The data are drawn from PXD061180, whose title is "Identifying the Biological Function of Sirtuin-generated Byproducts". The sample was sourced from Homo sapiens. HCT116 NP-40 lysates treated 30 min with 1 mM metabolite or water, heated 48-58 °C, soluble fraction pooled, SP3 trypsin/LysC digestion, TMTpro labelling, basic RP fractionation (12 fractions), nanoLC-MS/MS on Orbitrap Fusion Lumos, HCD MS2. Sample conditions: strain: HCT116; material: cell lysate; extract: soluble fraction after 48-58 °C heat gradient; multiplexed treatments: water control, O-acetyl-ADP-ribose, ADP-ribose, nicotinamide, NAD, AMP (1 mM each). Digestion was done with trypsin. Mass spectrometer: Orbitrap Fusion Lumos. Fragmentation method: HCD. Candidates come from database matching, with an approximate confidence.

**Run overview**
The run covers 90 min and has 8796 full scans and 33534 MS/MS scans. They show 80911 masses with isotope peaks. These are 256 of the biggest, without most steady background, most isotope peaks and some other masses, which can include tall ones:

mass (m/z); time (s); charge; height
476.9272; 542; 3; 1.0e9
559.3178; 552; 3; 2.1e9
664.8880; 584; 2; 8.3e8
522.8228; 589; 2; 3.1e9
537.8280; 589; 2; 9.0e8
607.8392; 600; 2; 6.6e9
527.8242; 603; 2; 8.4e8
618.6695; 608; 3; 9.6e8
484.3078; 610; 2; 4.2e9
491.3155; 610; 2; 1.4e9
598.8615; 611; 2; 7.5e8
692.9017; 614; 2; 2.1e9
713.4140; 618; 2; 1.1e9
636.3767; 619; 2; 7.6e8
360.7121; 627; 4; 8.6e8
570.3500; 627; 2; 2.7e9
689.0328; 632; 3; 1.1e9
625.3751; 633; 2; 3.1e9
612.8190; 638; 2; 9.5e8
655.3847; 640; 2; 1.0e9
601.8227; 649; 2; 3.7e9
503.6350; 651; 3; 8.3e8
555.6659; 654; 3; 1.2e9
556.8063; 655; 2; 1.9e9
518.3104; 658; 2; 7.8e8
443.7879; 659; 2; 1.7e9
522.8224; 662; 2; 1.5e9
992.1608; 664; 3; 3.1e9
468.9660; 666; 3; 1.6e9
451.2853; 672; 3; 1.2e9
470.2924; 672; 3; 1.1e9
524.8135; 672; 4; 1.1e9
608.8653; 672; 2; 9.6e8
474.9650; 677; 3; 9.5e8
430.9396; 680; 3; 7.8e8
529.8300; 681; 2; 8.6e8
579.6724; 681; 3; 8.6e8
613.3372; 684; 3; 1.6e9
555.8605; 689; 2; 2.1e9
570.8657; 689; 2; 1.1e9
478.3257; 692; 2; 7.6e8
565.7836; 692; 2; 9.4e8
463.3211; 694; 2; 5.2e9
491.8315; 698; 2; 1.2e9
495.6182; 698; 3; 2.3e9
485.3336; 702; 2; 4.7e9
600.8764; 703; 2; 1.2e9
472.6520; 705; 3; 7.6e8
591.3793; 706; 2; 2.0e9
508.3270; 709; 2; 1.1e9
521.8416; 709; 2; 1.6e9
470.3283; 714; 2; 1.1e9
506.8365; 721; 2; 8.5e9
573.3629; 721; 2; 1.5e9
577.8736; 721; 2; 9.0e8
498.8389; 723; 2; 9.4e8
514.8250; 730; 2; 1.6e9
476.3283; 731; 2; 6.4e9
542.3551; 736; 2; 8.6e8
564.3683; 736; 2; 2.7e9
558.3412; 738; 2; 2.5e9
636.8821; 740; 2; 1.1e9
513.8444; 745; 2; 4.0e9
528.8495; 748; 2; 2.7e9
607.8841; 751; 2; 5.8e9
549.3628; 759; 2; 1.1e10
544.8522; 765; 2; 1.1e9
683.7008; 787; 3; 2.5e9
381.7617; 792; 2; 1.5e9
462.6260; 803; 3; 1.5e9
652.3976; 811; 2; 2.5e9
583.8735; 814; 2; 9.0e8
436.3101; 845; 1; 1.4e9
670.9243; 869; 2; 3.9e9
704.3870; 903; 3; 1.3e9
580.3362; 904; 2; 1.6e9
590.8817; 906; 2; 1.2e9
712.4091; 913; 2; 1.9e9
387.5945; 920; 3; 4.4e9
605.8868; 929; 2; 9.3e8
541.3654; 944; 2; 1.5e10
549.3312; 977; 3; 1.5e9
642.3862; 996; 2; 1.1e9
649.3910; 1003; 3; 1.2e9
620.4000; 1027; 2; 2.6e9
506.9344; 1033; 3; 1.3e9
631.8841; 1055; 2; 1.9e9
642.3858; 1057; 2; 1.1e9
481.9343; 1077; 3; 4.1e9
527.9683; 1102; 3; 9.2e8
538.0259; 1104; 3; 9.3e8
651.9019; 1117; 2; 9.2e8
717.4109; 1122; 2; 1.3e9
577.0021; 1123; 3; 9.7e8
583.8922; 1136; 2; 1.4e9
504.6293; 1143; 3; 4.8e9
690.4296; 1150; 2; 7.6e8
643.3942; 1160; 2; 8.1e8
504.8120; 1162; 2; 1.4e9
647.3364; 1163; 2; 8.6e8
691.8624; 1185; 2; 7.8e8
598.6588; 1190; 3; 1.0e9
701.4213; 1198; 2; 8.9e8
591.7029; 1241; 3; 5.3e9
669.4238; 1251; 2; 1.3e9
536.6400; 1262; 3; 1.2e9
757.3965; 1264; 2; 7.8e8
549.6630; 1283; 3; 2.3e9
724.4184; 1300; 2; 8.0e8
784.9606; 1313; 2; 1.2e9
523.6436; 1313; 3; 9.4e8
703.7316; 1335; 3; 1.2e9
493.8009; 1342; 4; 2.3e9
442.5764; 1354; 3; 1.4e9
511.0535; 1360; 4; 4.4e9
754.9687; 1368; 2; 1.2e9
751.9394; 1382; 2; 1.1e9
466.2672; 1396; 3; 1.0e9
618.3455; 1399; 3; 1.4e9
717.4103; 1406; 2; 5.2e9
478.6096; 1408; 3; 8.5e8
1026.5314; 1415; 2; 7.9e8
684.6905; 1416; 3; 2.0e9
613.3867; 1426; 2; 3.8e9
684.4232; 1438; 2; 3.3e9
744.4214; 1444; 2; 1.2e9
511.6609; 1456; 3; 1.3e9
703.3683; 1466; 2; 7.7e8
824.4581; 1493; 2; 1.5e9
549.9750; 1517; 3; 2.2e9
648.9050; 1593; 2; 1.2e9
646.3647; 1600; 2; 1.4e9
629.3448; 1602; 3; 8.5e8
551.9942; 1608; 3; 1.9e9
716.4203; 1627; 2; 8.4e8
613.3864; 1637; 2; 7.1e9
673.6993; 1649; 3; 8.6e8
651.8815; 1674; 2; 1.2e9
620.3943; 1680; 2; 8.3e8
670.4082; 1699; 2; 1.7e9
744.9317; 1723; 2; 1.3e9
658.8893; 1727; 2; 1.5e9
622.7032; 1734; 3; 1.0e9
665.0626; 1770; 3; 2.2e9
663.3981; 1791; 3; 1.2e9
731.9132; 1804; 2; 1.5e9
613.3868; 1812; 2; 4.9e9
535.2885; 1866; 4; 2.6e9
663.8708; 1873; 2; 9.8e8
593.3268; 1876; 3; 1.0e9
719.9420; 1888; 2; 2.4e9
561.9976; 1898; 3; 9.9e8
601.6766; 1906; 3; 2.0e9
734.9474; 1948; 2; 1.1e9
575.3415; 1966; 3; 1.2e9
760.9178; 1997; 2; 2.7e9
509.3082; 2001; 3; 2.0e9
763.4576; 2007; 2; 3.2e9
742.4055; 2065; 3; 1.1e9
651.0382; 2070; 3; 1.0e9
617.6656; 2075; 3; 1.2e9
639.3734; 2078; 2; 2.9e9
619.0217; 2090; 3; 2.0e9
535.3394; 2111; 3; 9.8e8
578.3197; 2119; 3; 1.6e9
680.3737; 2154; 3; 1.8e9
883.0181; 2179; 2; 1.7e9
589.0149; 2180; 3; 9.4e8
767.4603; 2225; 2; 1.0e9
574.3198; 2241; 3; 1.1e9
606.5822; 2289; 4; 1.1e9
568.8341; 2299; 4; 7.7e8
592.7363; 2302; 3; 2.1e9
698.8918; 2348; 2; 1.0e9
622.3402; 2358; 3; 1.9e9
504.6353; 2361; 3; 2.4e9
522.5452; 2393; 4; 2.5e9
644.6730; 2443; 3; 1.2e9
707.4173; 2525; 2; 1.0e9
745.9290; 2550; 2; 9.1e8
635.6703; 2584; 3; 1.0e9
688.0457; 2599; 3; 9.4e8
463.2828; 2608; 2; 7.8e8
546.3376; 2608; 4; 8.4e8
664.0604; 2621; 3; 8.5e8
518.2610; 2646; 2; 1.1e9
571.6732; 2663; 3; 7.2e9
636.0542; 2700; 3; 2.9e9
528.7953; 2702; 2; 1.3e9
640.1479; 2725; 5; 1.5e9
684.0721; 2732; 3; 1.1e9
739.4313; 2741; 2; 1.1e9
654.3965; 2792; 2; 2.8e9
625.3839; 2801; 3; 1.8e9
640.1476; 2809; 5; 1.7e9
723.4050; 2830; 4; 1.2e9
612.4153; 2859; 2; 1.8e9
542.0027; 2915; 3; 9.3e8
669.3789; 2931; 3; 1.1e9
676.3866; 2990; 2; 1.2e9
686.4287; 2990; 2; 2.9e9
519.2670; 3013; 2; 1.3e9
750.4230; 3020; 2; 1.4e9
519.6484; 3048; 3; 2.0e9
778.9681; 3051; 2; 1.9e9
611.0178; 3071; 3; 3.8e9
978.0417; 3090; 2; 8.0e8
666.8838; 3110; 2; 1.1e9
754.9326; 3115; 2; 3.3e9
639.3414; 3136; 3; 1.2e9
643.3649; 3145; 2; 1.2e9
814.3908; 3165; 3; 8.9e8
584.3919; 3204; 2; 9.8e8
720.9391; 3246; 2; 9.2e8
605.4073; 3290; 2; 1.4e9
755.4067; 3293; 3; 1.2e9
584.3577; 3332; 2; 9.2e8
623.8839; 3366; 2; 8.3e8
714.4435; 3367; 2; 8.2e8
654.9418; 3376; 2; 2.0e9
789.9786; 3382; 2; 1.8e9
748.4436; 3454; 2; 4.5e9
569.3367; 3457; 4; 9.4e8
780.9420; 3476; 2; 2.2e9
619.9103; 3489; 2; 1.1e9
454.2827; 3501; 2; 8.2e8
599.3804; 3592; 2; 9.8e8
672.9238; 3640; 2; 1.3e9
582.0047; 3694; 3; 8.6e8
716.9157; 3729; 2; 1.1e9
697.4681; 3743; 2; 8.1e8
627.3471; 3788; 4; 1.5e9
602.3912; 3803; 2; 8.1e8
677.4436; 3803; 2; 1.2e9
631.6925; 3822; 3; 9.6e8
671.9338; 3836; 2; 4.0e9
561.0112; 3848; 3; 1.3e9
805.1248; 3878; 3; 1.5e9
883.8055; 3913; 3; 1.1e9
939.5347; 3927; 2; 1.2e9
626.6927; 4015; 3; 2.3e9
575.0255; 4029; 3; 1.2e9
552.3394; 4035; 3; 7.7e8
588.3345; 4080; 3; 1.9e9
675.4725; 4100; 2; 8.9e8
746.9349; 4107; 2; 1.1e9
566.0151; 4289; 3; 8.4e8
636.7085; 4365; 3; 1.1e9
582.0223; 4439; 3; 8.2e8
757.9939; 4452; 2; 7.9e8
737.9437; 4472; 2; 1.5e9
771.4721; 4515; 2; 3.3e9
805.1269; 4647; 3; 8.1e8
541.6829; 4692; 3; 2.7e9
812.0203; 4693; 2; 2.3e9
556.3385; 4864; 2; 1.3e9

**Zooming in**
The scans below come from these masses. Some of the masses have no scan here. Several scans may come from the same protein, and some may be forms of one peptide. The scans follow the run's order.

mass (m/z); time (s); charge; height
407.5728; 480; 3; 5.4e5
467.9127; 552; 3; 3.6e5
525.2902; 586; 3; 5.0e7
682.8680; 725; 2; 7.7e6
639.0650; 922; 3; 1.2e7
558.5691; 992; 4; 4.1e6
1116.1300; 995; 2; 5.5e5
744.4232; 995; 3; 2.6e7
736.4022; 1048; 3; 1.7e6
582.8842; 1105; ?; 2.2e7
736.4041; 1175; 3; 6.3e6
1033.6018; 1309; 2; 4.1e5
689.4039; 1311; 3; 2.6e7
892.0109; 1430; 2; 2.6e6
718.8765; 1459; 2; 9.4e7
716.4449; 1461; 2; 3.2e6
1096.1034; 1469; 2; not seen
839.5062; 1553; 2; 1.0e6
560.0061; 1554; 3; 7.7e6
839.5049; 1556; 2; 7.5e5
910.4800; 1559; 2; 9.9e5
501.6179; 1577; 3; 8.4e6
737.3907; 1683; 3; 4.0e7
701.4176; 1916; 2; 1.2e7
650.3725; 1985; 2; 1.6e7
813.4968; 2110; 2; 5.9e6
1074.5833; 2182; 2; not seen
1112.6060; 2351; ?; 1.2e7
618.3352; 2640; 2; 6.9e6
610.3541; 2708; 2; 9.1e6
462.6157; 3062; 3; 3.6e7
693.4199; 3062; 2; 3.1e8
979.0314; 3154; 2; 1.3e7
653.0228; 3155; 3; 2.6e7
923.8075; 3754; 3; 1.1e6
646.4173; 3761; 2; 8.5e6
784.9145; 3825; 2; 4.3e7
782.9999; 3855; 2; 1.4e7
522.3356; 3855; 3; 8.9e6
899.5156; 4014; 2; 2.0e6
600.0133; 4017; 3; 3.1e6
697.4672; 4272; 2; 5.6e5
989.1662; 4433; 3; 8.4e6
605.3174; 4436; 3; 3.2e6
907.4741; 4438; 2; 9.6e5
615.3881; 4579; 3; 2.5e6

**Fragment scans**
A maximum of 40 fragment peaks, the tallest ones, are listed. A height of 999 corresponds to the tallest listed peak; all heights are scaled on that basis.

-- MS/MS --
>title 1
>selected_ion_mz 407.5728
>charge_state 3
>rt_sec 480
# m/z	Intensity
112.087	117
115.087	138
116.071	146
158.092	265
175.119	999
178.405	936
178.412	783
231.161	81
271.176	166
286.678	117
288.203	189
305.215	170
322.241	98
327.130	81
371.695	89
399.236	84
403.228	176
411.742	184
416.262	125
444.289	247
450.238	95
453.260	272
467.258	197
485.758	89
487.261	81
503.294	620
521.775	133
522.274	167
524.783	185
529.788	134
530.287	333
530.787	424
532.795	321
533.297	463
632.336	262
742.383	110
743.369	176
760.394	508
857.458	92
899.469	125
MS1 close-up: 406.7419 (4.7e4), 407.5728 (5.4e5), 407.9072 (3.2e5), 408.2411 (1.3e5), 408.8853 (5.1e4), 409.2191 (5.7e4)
Sequence: (tmtpro)-RQESQLR
Certainty: confident, 99%
Fragment matches:
immonium R-NH3 112.087
y1-NH3 158.092
y1 175.119
b1^2+ 231.161
y2-NH3 271.176
b2-NH3^2+ 286.678
y2 288.203
tag ion 305.215
y6-H2O^2+ 371.695
y3-NH3 399.236
b4^2+ 403.228
y3 416.262
b5^2+ 467.258
y4 503.294
y5 632.336
y6-H2O 742.383
y6-NH3 743.369
y6 760.394

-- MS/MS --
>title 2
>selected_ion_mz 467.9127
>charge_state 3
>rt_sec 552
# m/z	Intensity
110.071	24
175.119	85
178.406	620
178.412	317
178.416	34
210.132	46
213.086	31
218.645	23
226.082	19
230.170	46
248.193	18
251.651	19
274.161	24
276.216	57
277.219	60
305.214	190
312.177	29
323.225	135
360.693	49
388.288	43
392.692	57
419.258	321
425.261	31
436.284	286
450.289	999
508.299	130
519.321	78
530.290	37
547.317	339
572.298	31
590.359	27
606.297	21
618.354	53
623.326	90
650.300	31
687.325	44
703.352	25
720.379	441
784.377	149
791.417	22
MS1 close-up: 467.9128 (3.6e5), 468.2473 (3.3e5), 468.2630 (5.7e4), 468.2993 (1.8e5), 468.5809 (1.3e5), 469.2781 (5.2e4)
Sequence: (tmtpro)-NQAPDM(ox)LHR
Certainty: confident, 99%
Fragment matches:
immonium H 110.071
y1 175.119
tag ion 305.214
y2 312.177
y6-CH4SO^2+ 360.693
y6^2+ 392.692
b1 419.258
y3 425.261
y4-CH4SO 508.299
a2 519.321
b2-NH3 530.290
b2 547.317
y4 572.298
a3 590.359
b3 618.354
y5-CH4SO 623.326
y5 687.325
y6-CH4SO 720.379
y6 784.377
y7-CH4SO 791.417

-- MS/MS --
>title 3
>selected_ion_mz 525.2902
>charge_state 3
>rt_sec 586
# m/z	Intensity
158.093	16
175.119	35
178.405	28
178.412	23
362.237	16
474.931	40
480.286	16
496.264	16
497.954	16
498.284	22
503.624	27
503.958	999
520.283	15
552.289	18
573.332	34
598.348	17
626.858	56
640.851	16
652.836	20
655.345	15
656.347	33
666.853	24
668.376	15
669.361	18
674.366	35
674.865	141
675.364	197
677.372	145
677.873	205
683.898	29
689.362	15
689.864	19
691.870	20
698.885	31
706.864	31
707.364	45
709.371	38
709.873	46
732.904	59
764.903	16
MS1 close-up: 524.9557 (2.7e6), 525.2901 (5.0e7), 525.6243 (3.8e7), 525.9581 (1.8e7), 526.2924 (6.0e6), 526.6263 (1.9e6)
Sequence: (tmtpro)-GPGGPR(me2)GGLGGGM(ox)R
Certainty: unlikely, 35%
Fragment matches:
y1-NH3 158.093
y1 175.119
b1 362.237
prec-CH4SO^3+ 503.958
b4 573.332
b11^2+ 598.348
b12^2+ 626.858
y8-CH4SO 656.347

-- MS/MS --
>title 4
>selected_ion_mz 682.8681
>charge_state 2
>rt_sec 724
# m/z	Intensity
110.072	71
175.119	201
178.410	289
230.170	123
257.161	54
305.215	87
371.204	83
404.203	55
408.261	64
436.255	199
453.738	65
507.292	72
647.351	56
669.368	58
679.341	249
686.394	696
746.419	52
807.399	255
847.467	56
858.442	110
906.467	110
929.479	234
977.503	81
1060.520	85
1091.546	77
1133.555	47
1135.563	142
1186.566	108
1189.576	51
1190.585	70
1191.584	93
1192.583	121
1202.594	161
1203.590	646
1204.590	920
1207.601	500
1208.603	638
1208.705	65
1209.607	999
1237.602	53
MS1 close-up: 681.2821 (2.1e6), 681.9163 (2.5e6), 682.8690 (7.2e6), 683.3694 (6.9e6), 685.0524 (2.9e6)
Sequence: (tmtpro)-MAGDQVANVR
Certainty: confident, 99%
Fragment matches:
y1 175.119
y2-NH3 257.161
tag ion 305.215
y3-NH3 371.204
a1 408.261
b1 436.255
b2 507.292
y6-NH3 669.368
b4 679.341
y6 686.394
b5 807.399
y8 858.442
b6 906.467
y9 929.479
b7 977.503
b8 1091.546

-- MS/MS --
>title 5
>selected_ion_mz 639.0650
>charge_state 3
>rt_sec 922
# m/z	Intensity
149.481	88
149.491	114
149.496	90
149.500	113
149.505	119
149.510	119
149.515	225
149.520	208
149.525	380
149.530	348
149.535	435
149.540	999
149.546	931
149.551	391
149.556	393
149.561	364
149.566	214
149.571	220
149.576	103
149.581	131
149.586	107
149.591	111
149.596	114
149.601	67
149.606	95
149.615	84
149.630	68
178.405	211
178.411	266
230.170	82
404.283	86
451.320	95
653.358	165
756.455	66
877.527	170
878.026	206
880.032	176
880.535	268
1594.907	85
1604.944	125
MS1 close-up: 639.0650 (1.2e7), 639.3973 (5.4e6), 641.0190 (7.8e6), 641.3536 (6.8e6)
Sequence: (tmtpro)-VGISQENK(tmtpro)K(tmtpro)
Certainty: probable, 90%
Fragment matches:
b1 404.283
y1 451.320
y8^2+ 756.455

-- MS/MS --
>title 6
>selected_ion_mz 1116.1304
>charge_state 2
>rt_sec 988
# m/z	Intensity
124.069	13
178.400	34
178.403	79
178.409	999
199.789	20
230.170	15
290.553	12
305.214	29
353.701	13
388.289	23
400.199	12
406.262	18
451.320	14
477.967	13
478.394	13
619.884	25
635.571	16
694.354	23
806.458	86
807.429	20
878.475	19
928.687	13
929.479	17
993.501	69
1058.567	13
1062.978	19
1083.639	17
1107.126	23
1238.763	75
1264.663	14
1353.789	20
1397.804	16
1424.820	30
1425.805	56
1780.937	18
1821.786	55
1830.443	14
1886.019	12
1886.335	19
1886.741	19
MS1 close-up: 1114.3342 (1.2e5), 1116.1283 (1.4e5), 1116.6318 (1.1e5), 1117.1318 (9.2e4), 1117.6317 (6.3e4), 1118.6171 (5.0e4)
Sequence: (tmtpro)-TQC(cam)IADK(tmtpro)PEEK(tmtpro)
Certainty: confident, 99%
Fragment matches:
tag ion 305.214
b1 406.262
y1 451.320
y5^2+ 619.884
b3 694.354
y4 806.458
b4 807.429
b5 878.475
b6 993.501
prec-H2O^2+ 1107.126
y5 1238.763
y6 1353.789
a7 1397.804
y7 1424.820
b7 1425.805
b10 1780.937

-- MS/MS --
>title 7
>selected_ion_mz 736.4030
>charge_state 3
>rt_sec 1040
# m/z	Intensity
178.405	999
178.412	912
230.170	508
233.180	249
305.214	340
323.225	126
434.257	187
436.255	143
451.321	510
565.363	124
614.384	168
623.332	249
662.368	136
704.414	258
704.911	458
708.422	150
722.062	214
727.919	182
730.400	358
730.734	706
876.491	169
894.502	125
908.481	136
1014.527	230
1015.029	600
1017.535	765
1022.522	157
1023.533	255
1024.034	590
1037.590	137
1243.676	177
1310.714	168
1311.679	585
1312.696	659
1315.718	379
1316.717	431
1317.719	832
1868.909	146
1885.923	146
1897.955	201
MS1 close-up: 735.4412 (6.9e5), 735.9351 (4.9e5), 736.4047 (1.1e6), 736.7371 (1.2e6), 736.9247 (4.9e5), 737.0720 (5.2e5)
Sequence: (tmtpro)-EVEERPAPTPW(ox)GSK(tmtpro)
Certainty: unlikely, 35%
Fragment matches:
tag ion 305.214
b1 434.257
y1 451.321
b3 662.368
prec-H2O^3+ 730.400
prec-NH3^3+ 730.734
y5-H2O 876.491
y5 894.502
y9-NH3 1243.676

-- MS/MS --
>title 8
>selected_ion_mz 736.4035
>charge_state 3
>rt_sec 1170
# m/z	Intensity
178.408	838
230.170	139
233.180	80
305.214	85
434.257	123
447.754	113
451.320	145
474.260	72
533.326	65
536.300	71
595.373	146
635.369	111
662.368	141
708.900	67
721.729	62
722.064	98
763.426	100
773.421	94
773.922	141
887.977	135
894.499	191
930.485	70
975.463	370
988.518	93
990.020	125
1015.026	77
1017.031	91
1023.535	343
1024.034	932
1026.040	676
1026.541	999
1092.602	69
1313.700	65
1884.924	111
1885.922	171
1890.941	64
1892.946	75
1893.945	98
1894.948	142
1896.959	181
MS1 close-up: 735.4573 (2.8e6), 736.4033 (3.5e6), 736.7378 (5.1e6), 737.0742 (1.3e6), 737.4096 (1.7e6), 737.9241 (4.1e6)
Sequence: (tmtpro)-EVEERPAPTPW(ox)GSK(tmtpro)
Certainty: likely, 70%
Also possible: (tmtpro)-EVEERPAPTP(ox)WGSK(tmtpro) - unlikely, 5%
The peaks do not settle the modification site.
Fragment matches for the leading candidate:
tag ion 305.214
b1 434.257
y5^2+ 447.754
y1 451.320
b5^2+ 474.260
b2 533.326
y3 595.373
b3 662.368
y10^2+ 708.900
y11^2+ 773.421
y11^2+ isotope 773.922
y5 894.499
b5-NH3 930.485
y7 1092.602
b9 1313.700

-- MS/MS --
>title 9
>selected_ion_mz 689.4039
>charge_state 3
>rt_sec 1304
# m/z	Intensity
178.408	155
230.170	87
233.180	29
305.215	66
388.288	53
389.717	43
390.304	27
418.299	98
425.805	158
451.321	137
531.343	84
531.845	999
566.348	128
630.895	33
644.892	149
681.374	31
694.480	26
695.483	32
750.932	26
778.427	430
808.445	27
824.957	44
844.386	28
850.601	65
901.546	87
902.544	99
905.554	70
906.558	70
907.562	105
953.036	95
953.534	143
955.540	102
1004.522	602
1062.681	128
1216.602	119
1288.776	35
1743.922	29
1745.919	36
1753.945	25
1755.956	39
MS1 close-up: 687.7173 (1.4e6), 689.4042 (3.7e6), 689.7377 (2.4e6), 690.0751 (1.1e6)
Sequence: (tmtpro)-LK(tmtpro)PDPEPDDK(tmtpro)
Certainty: confident, 99%
Fragment matches:
tag ion 305.215
y4^2+ 389.717
a1 390.304
b1 418.299
b2^2+ 425.805
y1 451.321
b4^2+ 531.845
y2 566.348
b6^2+ 644.892
y3 681.374
b8^2+ 750.932
y4 778.427
b9^2+ 808.445
y9^2+ 824.957
b2 850.601
y6 1004.522
b4 1062.681
y8 1216.602
b6 1288.776

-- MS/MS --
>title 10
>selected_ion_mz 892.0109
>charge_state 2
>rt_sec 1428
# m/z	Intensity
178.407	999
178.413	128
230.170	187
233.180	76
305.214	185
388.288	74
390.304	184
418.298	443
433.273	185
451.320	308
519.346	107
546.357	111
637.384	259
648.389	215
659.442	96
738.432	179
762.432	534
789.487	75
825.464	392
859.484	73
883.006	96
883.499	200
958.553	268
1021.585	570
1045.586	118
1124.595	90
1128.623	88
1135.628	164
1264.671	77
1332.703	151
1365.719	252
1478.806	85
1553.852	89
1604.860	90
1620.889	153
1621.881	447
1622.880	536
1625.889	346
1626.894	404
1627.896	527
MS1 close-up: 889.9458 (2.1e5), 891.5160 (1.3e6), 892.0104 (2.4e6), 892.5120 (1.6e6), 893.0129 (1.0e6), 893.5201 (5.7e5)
Sequence: (tmtpro)-ITENPVSTGEK(tmtpro)
Certainty: confident, 99%
Fragment matches:
tag ion 305.214
a1 390.304
b1 418.298
y1 451.320
b2 519.346
y3 637.384
b3 648.389
y4 738.432
b4 762.432
y5 825.464
b5 859.484
prec-H2O^2+ 883.006
prec-NH3^2+ 883.499
b6 958.553
y7 1021.585
b7 1045.586
b8-H2O 1128.623
y8 1135.628
y9 1264.671
b10 1332.703
y10 1365.719

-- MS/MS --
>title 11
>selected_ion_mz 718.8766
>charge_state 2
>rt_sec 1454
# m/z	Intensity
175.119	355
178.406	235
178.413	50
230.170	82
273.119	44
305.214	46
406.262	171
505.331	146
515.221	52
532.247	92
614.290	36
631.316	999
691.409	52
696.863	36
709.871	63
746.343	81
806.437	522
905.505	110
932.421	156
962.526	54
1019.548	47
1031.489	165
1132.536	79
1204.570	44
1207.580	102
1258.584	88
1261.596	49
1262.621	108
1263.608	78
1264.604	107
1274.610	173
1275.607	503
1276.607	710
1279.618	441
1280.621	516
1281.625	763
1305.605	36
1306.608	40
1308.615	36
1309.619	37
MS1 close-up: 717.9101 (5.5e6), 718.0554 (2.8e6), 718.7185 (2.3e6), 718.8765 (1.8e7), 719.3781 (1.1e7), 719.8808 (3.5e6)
Sequence: (tmtpro)-TVWDVGGQDR
Certainty: confident, 99%
Fragment matches:
y1 175.119
y2-NH3 273.119
tag ion 305.214
b1 406.262
b2 505.331
y5-NH3 515.221
y5 532.247
y6-NH3 614.290
y6 631.316
b3 691.409
prec-H2O^2+ 709.871
y7 746.343
b4 806.437
b5 905.505
y8 932.421
b6 962.526
b7 1019.548
y9 1031.489

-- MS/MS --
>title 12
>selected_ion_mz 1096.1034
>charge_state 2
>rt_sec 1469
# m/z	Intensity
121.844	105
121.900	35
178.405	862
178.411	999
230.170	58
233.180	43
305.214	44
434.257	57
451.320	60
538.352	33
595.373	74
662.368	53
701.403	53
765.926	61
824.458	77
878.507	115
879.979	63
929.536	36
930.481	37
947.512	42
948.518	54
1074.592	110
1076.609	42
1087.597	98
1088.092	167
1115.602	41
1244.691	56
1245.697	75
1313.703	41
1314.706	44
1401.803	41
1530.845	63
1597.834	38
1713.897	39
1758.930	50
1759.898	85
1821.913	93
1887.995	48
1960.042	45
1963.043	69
Sequence: (tmtpro)-EVEERPAPTPWGSK(tmtpro)
Certainty: confident, 99%
Fragment matches:
tag ion 305.214
b1 434.257
y1 451.320
y2 538.352
y3 595.373
b3 662.368
y5 878.507
b5-NH3 930.481
b5 947.512
y7 1076.609
prec-NH3^2+ 1087.597
prec-NH3^2+ isotope 1088.092
b7 1115.602
y9 1244.691
y9 isotope 1245.697
b9 1313.703
b9 isotope 1314.706

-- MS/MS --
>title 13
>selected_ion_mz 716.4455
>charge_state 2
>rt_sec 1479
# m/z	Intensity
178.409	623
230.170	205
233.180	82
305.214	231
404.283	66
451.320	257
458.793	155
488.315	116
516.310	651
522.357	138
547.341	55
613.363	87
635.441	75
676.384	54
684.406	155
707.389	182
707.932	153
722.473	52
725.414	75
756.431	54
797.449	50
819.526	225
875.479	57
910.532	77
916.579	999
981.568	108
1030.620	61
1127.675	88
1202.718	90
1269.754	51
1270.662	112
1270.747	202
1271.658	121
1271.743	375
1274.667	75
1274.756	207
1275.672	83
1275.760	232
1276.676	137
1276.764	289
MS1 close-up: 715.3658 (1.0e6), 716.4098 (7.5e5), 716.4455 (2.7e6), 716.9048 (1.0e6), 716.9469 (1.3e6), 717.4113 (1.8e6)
Sequence: (tmtpro)-PNPPSLAK(tmtpro)
Certainty: confident, 99%
Fragment matches:
tag ion 305.214
y1 451.320
y6^2+ 458.793
a2 488.315
b2 516.310
y2 522.357
b3 613.363
y3 635.441
prec-NH3^2+ 707.932
y4 722.473
b5 797.449
y5 819.526
b6 910.532
y6 916.579
b7 981.568
y7 1030.620

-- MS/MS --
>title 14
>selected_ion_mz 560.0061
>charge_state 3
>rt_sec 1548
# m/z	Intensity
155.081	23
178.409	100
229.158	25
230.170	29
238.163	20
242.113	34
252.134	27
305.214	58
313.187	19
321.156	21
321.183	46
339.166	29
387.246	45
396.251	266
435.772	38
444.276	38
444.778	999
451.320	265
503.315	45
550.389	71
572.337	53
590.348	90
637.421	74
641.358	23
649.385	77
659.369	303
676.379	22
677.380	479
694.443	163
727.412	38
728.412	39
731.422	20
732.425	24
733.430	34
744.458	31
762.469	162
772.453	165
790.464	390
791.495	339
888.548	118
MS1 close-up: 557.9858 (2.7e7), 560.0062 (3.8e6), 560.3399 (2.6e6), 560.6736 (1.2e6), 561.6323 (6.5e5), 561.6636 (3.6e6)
Sequence: (tmtpro)-PTSSLPPGSVK(tmtpro)
Certainty: confident, 99%
Fragment matches:
int(PG) 155.081
int(PGS) 242.113
int(PPG) 252.134
tag ion 305.214
int(PPGS) 339.166
y5-H2O^2+ 387.246
y5^2+ 396.251
y6-H2O^2+ 435.772
y6^2+ 444.778
y1 451.320
b2 503.315
y2 550.389
b3-H2O 572.337
b3 590.348
y3 637.421
a4 649.385
b4-H2O 659.369
b4 677.380
y4 694.443
a5 762.469
b5-H2O 772.453
b5 790.464
y5 791.495
y6 888.548

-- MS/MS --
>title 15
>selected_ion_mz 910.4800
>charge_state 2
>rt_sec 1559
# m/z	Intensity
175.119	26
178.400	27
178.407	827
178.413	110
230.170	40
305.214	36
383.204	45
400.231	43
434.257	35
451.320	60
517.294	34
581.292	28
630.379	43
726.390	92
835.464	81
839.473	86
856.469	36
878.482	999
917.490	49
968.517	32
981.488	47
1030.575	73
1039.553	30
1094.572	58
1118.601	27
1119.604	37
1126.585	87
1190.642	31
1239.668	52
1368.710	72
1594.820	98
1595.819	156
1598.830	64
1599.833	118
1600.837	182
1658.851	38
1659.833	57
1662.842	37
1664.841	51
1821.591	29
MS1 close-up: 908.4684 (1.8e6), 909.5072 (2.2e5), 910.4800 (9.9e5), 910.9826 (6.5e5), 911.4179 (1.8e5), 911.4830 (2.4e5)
Sequence: (tmtpro)-M(ox)EISAELPQTPQR
Certainty: confident, 99%
Fragment matches:
y1 175.119
tag ion 305.214
y3-NH3 383.204
y3 400.231
b2-CH4SO 517.294
b2 581.292
b3-CH4SO 630.379
y6 726.390
y7 839.473
prec-CH4SO^2+ 878.482
b6-CH4SO 917.490
y8 968.517
b6 981.488
b7-CH4SO 1030.575
y9 1039.553
b7 1094.572
y10 1126.585
y11 1239.668
y12 1368.710

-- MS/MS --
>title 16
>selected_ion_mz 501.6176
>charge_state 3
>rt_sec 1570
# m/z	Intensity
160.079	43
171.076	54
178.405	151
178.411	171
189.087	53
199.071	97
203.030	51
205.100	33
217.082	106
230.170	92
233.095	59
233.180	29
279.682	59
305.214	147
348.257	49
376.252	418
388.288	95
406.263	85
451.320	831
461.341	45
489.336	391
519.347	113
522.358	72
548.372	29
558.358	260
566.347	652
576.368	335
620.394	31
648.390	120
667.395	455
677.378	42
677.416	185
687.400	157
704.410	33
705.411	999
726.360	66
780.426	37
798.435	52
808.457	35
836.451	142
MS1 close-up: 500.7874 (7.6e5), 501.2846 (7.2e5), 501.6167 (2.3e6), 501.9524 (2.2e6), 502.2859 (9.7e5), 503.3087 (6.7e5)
Sequence: (tmtpro)-AISEMTDK(tmtpro)
Certainty: confident, 99%
Fragment matches:
int(SE-CO) 189.087
int(SE-H2O) 199.071
int(MT-CO) 205.100
int(SE) 217.082
int(MT) 233.095
tag ion 305.214
a1 348.257
b1 376.252
y1 451.320
a2 461.341
b2 489.336
a3 548.372
b3-H2O 558.358
y2 566.347
b3 576.368
y3 667.395
a4 677.416
b4-H2O 687.400
b4 705.411
y4-H2O 780.426
y4 798.435
a5 808.457
b5 836.451

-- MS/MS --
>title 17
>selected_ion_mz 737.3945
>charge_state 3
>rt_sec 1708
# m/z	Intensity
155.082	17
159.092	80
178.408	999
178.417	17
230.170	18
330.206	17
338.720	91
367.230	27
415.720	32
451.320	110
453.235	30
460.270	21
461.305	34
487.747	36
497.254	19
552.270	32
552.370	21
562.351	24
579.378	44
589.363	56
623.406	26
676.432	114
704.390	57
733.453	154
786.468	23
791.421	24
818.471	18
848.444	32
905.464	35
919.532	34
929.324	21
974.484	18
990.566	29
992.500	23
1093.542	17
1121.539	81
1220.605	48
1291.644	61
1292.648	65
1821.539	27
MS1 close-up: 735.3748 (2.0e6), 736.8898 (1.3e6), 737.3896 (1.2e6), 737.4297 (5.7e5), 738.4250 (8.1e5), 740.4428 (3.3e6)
Sequence: (tmtpro)-GVQDSGGSEVAWGPQK(tmtpro)
Certainty: confident, 99%
Fragment matches:
int(GP) 155.082
immonium W 159.092
y3-NH3^2+ 330.206
y3^2+ 338.720
y4^2+ 367.230
y1 451.320
y5^2+ 460.270
b2 461.305
y2-NH3 562.351
y2 579.378
b3 589.363
y3 676.432
b4 704.390
y4 733.453
b5 791.421
b6 848.444
b7 905.464
y5 919.532
b8-H2O 974.484
y6 990.566
b8 992.500
a9 1093.542
b9 1121.539
b10 1220.605
b11 1291.644
b11 isotope 1292.648

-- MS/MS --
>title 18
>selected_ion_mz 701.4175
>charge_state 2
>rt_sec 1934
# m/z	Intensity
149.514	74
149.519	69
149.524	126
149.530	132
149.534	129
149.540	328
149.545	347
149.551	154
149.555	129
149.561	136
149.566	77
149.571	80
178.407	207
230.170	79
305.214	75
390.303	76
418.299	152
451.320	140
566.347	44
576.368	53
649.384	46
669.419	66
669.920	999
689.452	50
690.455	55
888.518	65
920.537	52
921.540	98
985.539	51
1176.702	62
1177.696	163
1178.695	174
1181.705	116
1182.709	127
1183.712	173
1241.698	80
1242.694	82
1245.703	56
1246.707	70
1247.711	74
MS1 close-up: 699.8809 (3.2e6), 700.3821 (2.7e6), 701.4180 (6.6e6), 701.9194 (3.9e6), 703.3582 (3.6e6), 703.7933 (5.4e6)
Sequence: (tmtpro)-ISALM(ox)DK(tmtpro)
Certainty: probable, 90%
Fragment matches:
tag ion 305.214
a1 390.303
b1 418.299
y1 451.320
y2 566.347
b3 576.368
y3-CH4SO 649.384
prec-CH4SO^2+ 669.419
b4 689.452
y6-CH4SO 920.537

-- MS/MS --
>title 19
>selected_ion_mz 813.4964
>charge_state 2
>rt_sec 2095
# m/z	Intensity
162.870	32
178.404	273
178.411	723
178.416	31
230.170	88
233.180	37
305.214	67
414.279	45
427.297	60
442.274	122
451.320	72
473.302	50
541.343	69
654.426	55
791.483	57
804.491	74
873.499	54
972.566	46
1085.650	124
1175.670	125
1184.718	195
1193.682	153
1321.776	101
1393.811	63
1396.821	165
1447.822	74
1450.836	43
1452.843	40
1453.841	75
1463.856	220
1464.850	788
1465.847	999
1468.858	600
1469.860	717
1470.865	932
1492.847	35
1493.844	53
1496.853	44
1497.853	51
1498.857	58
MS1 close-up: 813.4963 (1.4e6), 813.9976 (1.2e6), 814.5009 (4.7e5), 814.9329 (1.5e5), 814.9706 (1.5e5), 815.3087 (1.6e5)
Sequence: (tmtpro)-HVLVTLGEK(tmtpro), carrying a sodium ion in place of a proton (+21.982 Da) at an undetermined site
Certainty: possible, 40%
Fragment matches:
tag ion 305.214
a1 414.279
b1 442.274
y1 451.320
b2 541.343
b3 654.426
prec-H2O^2+ 804.491
y5 873.499
y6 972.566
y7 1085.650
b8 1175.670
y8 1184.718

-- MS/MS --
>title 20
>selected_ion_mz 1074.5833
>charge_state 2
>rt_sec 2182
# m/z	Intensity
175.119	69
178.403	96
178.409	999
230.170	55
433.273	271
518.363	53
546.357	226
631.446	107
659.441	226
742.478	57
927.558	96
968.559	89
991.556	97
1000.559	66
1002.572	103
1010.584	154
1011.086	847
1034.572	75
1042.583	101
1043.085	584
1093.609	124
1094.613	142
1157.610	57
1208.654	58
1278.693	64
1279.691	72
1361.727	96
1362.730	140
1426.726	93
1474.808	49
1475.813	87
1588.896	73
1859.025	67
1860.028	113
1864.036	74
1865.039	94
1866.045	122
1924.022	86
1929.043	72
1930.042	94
Sequence: (tmtpro)-QLIM(ox)ANPQM(ox)QQLIQR
Certainty: probable, 90%
Fragment matches:
y1 175.119
b1 433.273
a2 518.363
b2 546.357
a3 631.446
b3 659.441
b4-CH4SO 742.478
b6-CH4SO 927.558
b6 991.556
prec-CH4SO^2+ 1042.583
y9-CH4SO 1093.609
y9-CH4SO isotope 1094.613
y9 1157.610
y11-CH4SO 1278.693
y11-CH4SO isotope 1279.691

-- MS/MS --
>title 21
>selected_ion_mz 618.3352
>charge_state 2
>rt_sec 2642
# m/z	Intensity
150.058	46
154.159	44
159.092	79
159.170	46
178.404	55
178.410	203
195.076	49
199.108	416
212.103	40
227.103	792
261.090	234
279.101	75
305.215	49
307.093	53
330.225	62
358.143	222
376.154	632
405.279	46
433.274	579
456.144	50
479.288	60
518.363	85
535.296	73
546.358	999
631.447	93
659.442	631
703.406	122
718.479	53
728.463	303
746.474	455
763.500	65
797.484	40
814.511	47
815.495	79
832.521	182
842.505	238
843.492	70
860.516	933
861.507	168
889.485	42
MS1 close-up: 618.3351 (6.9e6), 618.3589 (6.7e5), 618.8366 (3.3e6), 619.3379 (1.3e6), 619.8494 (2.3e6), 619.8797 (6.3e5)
Sequence: (tmtpro)-QLLSNPEM
Certainty: confident, 99%
Fragment matches:
y1 150.058
int(PE-CO) 199.108
int(NP) 212.103
int(PE) 227.103
y2-H2O 261.090
y2 279.101
tag ion 305.215
y3-H2O 358.143
y3 376.154
a1 405.279
b1 433.274
a2 518.363
b2 546.358
a3 631.447
b3 659.442
a4 718.479
b4-H2O 728.463
b4 746.474
a5 832.521
b5-H2O 842.505
b5-NH3 843.492
b5 860.516

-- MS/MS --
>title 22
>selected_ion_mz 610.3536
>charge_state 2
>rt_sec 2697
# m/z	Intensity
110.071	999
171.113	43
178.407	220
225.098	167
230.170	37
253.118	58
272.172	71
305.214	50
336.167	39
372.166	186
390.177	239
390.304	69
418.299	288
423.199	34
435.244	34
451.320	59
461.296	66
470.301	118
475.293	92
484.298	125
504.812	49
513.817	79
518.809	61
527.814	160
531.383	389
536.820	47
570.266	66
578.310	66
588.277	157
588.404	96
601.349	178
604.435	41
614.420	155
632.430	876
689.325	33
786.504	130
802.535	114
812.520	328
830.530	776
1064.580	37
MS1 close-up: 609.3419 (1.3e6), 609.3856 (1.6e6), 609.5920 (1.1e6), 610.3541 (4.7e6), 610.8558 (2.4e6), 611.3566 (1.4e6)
Sequence: (tmtpro)-LLTPTHSF
Certainty: confident, 99%
Fragment matches:
immonium H 110.071
int(HS) 225.098
y2 253.118
tag ion 305.214
int(PTH) 336.167
y3-H2O 372.166
y3 390.177
a1 390.304
b1 418.299
int(PTHS) 423.199
b6-H2O^2+ 475.293
b6^2+ 484.298
b7-H2O^2+ 518.809
b7^2+ 527.814
b2 531.383
y5-H2O 570.266
y5 588.277
prec-H2O^2+ 601.349
a3 604.435
b3-H2O 614.420
b3 632.430
y6 689.325
a5 802.535
b5-H2O 812.520
b5 830.530

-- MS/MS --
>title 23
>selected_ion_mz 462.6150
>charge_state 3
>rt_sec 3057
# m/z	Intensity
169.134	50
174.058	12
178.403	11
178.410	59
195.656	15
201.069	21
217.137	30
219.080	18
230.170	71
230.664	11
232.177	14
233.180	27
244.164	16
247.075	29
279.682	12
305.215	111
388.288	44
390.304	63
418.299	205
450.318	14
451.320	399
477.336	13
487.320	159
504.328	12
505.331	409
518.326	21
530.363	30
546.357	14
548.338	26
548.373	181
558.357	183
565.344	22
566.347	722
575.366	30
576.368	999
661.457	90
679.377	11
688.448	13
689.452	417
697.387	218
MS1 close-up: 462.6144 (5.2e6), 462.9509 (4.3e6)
Relative to scan 18, this peptide measures about 16.00 Da lighter. Shared peaks include scan 18's b1, b3, b4, y1 and y2.
Sequence: (tmtpro)-ISALMDK(tmtpro)
Certainty: confident, 99%
Fragment matches:
int(MD-CO) 219.080
int(MD) 247.075
tag ion 305.215
a1 390.304
b1 418.299
y1 451.320
a2 477.336
b2-H2O 487.320
b2 505.331
y2-H2O 548.338
a3 548.373
b3-H2O 558.357
y2 566.347
b3 576.368
a4 661.457
y3-H2O 679.377
b4 689.452
y3 697.387

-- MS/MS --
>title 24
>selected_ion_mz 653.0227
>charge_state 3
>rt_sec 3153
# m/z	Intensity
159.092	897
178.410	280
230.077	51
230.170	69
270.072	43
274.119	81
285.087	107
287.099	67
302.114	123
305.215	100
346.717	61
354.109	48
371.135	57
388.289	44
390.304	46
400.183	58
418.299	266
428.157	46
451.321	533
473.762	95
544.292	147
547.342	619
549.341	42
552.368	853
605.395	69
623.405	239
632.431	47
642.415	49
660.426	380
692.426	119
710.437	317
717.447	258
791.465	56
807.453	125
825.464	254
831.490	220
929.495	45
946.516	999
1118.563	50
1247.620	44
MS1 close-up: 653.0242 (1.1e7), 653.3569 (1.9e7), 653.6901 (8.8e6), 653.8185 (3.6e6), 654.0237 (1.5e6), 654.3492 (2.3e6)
Sequence: (tmtpro)-LELGNDWDSATK(tmtpro)
Certainty: confident, 99%
Fragment matches:
immonium W 159.092
int(ND) 230.077
int(DW-CO) 274.119
int(GND) 287.099
int(DW) 302.114
tag ion 305.215
y4-H2O^2+ 346.717
a1 390.304
int(LGND) 400.183
b1 418.299
y1 451.321
b2 547.342
y2 552.368
y3-H2O 605.395
y3 623.405
a3 632.431
b3-H2O 642.415
b3 660.426
y4-H2O 692.426
y4 710.437
b4 717.447
y5-H2O 807.453
y5 825.464
b5 831.490
b6-NH3 929.495
b6 946.516
b8 1247.620

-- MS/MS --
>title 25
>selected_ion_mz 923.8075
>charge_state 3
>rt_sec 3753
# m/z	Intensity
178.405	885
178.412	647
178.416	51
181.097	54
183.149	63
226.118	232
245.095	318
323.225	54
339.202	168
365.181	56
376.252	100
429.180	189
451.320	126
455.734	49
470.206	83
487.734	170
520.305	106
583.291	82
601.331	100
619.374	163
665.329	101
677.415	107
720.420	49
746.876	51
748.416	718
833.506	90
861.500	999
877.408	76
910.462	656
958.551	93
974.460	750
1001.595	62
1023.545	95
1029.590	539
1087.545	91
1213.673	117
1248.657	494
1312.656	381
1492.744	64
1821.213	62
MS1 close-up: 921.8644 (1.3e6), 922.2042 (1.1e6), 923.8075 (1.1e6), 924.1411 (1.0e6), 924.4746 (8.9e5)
Sequence: (tmtpro)-AGSVELPAPSPM(ox)PQLPPDTLEM(ox)R
Certainty: confident, 99%
Fragment matches:
int(PQ) 226.118
int(PM(ox)) 245.095
int(PQL) 339.202
b1 376.252
int(PSPM(ox)) 429.180
y8-CH4SO^2+ 455.734
int(PM(ox)PQ) 470.206
y8^2+ 487.734
b3 520.305
int(PM(ox)PQL) 583.291
y5-CH4SO 601.331
b4 619.374
y5 665.329
a5 720.420
b5 748.416
a6 833.506
b6 861.500
y7 877.408
y8-CH4SO 910.462
b7 958.551
y8 974.460
a8 1001.595
y9-CH4SO 1023.545
b8 1029.590
y9 1087.545
b10 1213.673
y11-CH4SO 1248.657
y11 1312.656
y13-CH4SO 1492.744

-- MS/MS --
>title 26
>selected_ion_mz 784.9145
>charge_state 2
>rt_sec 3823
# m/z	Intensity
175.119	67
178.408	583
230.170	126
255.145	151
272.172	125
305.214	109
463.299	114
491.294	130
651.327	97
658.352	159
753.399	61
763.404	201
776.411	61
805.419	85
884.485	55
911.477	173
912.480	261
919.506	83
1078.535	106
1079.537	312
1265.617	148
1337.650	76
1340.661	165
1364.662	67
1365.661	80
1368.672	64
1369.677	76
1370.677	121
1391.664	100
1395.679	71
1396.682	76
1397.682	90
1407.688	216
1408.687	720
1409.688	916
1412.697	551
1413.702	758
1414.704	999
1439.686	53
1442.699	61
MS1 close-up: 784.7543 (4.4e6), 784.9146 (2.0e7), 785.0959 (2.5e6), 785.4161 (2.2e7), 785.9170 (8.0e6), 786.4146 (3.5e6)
Sequence: (tmtpro)-WC(cam)LFPTSTPR
Certainty: probable, 90%
Fragment matches:
y1 175.119
y2-NH3 255.145
y2 272.172
tag ion 305.214
a1 463.299
b1 491.294
b2 651.327
y6 658.352
y7 805.419
b4 911.477
y9 1078.535

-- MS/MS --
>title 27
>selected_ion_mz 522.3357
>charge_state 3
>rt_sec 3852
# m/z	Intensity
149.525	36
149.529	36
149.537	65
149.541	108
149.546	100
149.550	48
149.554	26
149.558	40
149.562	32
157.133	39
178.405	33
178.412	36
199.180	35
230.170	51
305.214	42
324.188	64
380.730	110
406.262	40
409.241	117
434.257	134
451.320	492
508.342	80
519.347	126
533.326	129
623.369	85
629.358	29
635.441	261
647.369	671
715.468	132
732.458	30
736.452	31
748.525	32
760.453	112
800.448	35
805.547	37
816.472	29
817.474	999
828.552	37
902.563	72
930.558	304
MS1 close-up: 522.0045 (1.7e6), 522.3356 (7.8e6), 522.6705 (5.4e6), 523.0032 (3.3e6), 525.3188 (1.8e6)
Sequence: (tmtpro)-EVNLGLLAK(tmtpro)
Certainty: confident, 99%
Fragment matches:
tag ion 305.214
a1 406.262
b1 434.257
y1 451.320
b2 533.326
b3-H2O 629.358
y3 635.441
b3 647.369
a4 732.458
y4 748.525
b4 760.453
b5-NH3 800.448
y5 805.547
b5 817.474
a6 902.563
b6 930.558

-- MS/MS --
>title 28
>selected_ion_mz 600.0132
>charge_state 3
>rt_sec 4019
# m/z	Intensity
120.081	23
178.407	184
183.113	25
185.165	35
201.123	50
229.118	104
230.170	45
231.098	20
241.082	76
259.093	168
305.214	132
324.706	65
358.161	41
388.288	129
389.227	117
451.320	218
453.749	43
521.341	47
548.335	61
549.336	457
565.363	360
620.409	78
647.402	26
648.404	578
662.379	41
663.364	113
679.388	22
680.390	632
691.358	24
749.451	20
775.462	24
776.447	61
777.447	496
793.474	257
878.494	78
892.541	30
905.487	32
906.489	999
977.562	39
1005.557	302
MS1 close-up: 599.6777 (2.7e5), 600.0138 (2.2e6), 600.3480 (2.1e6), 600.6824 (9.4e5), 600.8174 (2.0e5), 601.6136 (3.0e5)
Sequence: (tmtpro)-PFVEEVIDNK(tmtpro)
Certainty: confident, 99%
Fragment matches:
immonium F 120.081
int(VE-CO) 201.123
int(VE) 229.118
int(EE-CO) 231.098
int(EE-H2O) 241.082
int(EE) 259.093
tag ion 305.214
int(VEE) 358.161
y1 451.320
a2 521.341
y2-NH3 548.335
b2 549.336
y2 565.363
a3 620.409
b3 648.404
y3-H2O 662.379
y3-NH3 663.364
y3 680.390
a4 749.451
y4-H2O 775.462
y4-NH3 776.447
b4 777.447
y4 793.474
a5 878.494
y5 892.541
b5 906.489
a6 977.562
b6 1005.557

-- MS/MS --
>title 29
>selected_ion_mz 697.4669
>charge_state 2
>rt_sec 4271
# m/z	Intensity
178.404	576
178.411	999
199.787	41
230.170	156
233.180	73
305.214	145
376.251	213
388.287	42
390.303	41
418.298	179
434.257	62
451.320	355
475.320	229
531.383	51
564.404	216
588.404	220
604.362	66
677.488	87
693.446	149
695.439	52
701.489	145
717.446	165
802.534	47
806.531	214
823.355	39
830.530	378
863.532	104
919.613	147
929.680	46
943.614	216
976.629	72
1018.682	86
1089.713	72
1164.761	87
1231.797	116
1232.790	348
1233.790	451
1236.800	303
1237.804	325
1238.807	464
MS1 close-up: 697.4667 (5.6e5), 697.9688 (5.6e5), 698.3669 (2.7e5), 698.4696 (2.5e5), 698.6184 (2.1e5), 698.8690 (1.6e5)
Sequence: no peptide assigned

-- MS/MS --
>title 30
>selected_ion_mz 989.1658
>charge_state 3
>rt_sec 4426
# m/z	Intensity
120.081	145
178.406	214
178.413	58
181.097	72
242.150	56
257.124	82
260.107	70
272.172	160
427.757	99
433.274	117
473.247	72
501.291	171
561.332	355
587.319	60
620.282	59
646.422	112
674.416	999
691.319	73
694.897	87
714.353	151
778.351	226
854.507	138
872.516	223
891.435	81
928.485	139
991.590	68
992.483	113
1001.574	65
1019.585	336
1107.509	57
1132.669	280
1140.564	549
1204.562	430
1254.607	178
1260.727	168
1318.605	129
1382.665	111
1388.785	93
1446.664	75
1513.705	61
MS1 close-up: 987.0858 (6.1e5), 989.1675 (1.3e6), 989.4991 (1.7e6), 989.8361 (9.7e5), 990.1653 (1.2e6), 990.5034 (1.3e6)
Sequence: (tmtpro)-QQLPTFLQQMQNPDTLSAM(ox)SNPR
Certainty: confident, 99%
Fragment matches:
immonium F 120.081
int(QL) 242.150
int(QQ) 257.124
int(QM) 260.107
y2 272.172
b1 433.274
y4 473.247
b2 561.332
int(PTFLQ) 587.319
y5 620.282
a3 646.422
b3 674.416
y6 691.319
y7-CH4SO 714.353
y7 778.351
b5-H2O 854.507
b5 872.516
y8 891.435
y9-CH4SO 928.485
a6 991.590
y9 992.483
b6-H2O 1001.574
b6 1019.585
y10 1107.509
b7 1132.669
y11-CH4SO 1140.564
y11 1204.562
y12-CH4SO 1254.607
b8 1260.727
y12 1318.605
y13-CH4SO 1382.665
b9 1388.785
y13 1446.664
y14-CH4SO 1513.705

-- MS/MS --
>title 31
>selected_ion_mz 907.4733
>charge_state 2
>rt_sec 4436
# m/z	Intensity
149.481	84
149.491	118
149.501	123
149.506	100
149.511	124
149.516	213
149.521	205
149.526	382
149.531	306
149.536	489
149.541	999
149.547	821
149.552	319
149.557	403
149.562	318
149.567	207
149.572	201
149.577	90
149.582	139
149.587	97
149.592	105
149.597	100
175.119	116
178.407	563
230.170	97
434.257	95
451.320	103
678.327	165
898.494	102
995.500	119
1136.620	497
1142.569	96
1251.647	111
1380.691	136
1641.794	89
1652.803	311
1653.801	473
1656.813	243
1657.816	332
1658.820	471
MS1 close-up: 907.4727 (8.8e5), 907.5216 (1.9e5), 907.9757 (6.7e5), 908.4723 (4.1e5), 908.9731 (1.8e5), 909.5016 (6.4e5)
Sequence: (tmtpro)-EEDFGLFQLAGQR
Certainty: probable, 90%
Fragment matches:
y1 175.119
b1 434.257
b3 678.327
b6 995.500
y10 1136.620
b7 1142.569
y11 1251.647
y12 1380.691

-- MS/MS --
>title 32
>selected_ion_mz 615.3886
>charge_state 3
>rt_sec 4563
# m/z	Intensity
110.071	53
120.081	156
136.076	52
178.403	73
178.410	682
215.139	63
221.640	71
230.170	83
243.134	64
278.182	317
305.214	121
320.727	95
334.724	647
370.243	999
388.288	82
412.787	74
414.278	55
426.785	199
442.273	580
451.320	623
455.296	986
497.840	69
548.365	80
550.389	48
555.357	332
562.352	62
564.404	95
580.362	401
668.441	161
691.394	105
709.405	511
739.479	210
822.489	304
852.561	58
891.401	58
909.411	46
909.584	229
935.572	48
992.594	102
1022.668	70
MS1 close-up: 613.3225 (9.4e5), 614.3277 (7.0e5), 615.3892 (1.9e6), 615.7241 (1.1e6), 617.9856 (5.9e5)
Sequence: (tmtpro)-HILALGLLEEK(tmtpro)
Certainty: confident, 99%
Fragment matches:
immonium H 110.071
int(LE-CO) 215.139
b1^2+ 221.640
int(LE) 243.134
b2^2+ 278.182
tag ion 305.214
b3^2+ 334.724
b4^2+ 370.243
a1 414.278
b5^2+ 426.785
b1 442.273
y1 451.320
b6^2+ 455.296
b2 555.357
y2-H2O 562.352
y2 580.362
b3 668.441
y3-H2O 691.394
y3 709.405
b4 739.479
y4 822.489
b5 852.561
b6 909.584
y5 935.572
y6 992.594
b7 1022.668

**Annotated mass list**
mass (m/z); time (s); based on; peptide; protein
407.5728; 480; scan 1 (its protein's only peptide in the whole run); (tmtpro)-RQESQLR; CMTM6 (rests on one peptide)
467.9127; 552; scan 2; (tmtpro)-NQAPDM(ox)LHR; G3BP1
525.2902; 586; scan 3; (tmtpro)-GPGGPR(me2)GGLGGGM(ox)R (only a guess); G3BP1, if the peptide is right
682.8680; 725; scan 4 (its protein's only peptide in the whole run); (tmtpro)-MAGDQVANVR; PPP2R1B (rests on one peptide)
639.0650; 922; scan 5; (tmtpro)-VGISQENK(tmtpro)K(tmtpro); PSME3IP1
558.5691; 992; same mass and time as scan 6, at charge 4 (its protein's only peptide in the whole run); (tmtpro)-TQC(cam)IADK(tmtpro)PEEK(tmtpro); LTBP3 (rests on one peptide)
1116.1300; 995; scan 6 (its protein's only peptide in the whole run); (tmtpro)-TQC(cam)IADK(tmtpro)PEEK(tmtpro); LTBP3 (rests on one peptide)
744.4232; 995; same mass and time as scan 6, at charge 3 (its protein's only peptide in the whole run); (tmtpro)-TQC(cam)IADK(tmtpro)PEEK(tmtpro); LTBP3 (rests on one peptide)
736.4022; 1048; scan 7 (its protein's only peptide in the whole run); (tmtpro)-EVEERPAPTPW(ox)GSK(tmtpro) (only a guess); ARPC1B, if the peptide is right (rests on one peptide)
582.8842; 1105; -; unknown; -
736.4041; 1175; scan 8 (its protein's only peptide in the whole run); (tmtpro)-EVEERPAPTPW(ox)GSK(tmtpro) (uncertain); ARPC1B, if the peptide is right (rests on one peptide)
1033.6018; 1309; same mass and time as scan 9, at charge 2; (tmtpro)-LK(tmtpro)PDPEPDDK(tmtpro); PSME3IP1
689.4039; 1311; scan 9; (tmtpro)-LK(tmtpro)PDPEPDDK(tmtpro); PSME3IP1
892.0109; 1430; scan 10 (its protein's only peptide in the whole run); (tmtpro)-ITENPVSTGEK(tmtpro); ICOSLG (rests on one peptide)
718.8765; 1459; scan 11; (tmtpro)-TVWDVGGQDR; ARF4
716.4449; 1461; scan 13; (tmtpro)-PNPPSLAK(tmtpro); PARP4
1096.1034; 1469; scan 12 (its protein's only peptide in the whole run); (tmtpro)-EVEERPAPTPWGSK(tmtpro); ARPC1B (rests on one peptide)
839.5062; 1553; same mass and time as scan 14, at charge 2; (tmtpro)-PTSSLPPGSVK(tmtpro); MAP7
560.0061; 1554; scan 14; (tmtpro)-PTSSLPPGSVK(tmtpro); MAP7
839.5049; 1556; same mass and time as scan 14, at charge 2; (tmtpro)-PTSSLPPGSVK(tmtpro); MAP7
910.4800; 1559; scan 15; (tmtpro)-M(ox)EISAELPQTPQR; UBR1
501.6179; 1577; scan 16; (tmtpro)-AISEMTDK(tmtpro); ARF4
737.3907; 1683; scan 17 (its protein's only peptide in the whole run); (tmtpro)-GVQDSGGSEVAWGPQK(tmtpro); MRNIP (rests on one peptide)
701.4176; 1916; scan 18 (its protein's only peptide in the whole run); (tmtpro)-ISALM(ox)DK(tmtpro); CHMP1B (rests on one peptide)
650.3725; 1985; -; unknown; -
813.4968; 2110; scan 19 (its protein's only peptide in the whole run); (tmtpro)-HVLVTLGEK(tmtpro) + a sodium ion in place of a proton (+21.982 Da) (site open) (only a guess); MYL6, if the peptide is right (rests on one peptide)
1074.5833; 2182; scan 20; (tmtpro)-QLIM(ox)ANPQM(ox)QQLIQR; UBQLN1 (or a close relative)
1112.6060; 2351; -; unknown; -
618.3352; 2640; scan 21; (tmtpro)-QLLSNPEM; UBQLN1
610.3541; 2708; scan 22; (tmtpro)-LLTPTHSF; MAP7
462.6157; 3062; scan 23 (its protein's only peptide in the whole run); (tmtpro)-ISALMDK(tmtpro); CHMP1B (rests on one peptide)
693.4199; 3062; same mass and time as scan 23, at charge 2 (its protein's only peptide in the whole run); (tmtpro)-ISALMDK(tmtpro); CHMP1B (rests on one peptide)
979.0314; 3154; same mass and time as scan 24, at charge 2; (tmtpro)-LELGNDWDSATK(tmtpro); PARP4
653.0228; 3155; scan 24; (tmtpro)-LELGNDWDSATK(tmtpro); PARP4
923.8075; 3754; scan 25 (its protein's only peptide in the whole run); (tmtpro)-AGSVELPAPSPM(ox)PQLPPDTLEM(ox)R; RPP25L (rests on one peptide)
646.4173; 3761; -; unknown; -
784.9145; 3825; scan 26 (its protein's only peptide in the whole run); (tmtpro)-WC(cam)LFPTSTPR; JMJD6 (rests on one peptide)
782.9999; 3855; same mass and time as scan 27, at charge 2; (tmtpro)-EVNLGLLAK(tmtpro); PARP4
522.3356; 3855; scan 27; (tmtpro)-EVNLGLLAK(tmtpro); PARP4
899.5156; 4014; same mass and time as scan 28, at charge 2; (tmtpro)-PFVEEVIDNK(tmtpro); GLMN
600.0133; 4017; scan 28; (tmtpro)-PFVEEVIDNK(tmtpro); GLMN
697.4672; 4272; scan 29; unknown; -
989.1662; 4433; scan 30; (tmtpro)-QQLPTFLQQMQNPDTLSAM(ox)SNPR; UBQLN1
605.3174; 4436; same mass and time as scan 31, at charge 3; (tmtpro)-EEDFGLFQLAGQR; GLMN
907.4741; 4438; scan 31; (tmtpro)-EEDFGLFQLAGQR; GLMN
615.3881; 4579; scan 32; (tmtpro)-HILALGLLEEK(tmtpro); UBR1

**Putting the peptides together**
- Scans 5 and 9: 2 peptides of PSME3-interacting protein (PSME3IP1, Q9GZU8). These scans cover residues 122-130 and 171-180 of its 254 residues.
- Scans 11 and 16: 2 peptides of ADP-ribosylation factor 4 (ARF4, P18085). These scans cover residues 64-73 and 135-142 of its 180 residues.
- Scans 13, 24 and 27: 3 peptides of Protein mono-ADP-ribosyltransferase PARP4 (PARP4, Q9UKK3). These scans cover residues 337-345, 367-374 and 1690-1701 of its 1724 residues.
- Scans 14 and 22: 2 peptides of Ensconsin (MAP7, Q14244). These scans cover residues 229-236 and 345-355 of its 749 residues.
- Scans 15 and 32: 2 peptides of E3 ubiquitin-protein ligase UBR1 (UBR1, Q8IWV7). These scans cover residues 12-24 and 916-926 of its 1749 residues.
- Scans 20, 21 and 30: 3 peptides of Ubiquilin-1 (UBQLN1, Q9UMX0). These scans cover residues 178-185, 207-221 and 436-458 of its 589 residues. 1 of the peptides could also come from a close relative.
- Scans 28 and 31: 2 peptides of Glomulin (GLMN, Q92990). These scans cover residues 23-35 and 186-195 of its 594 residues.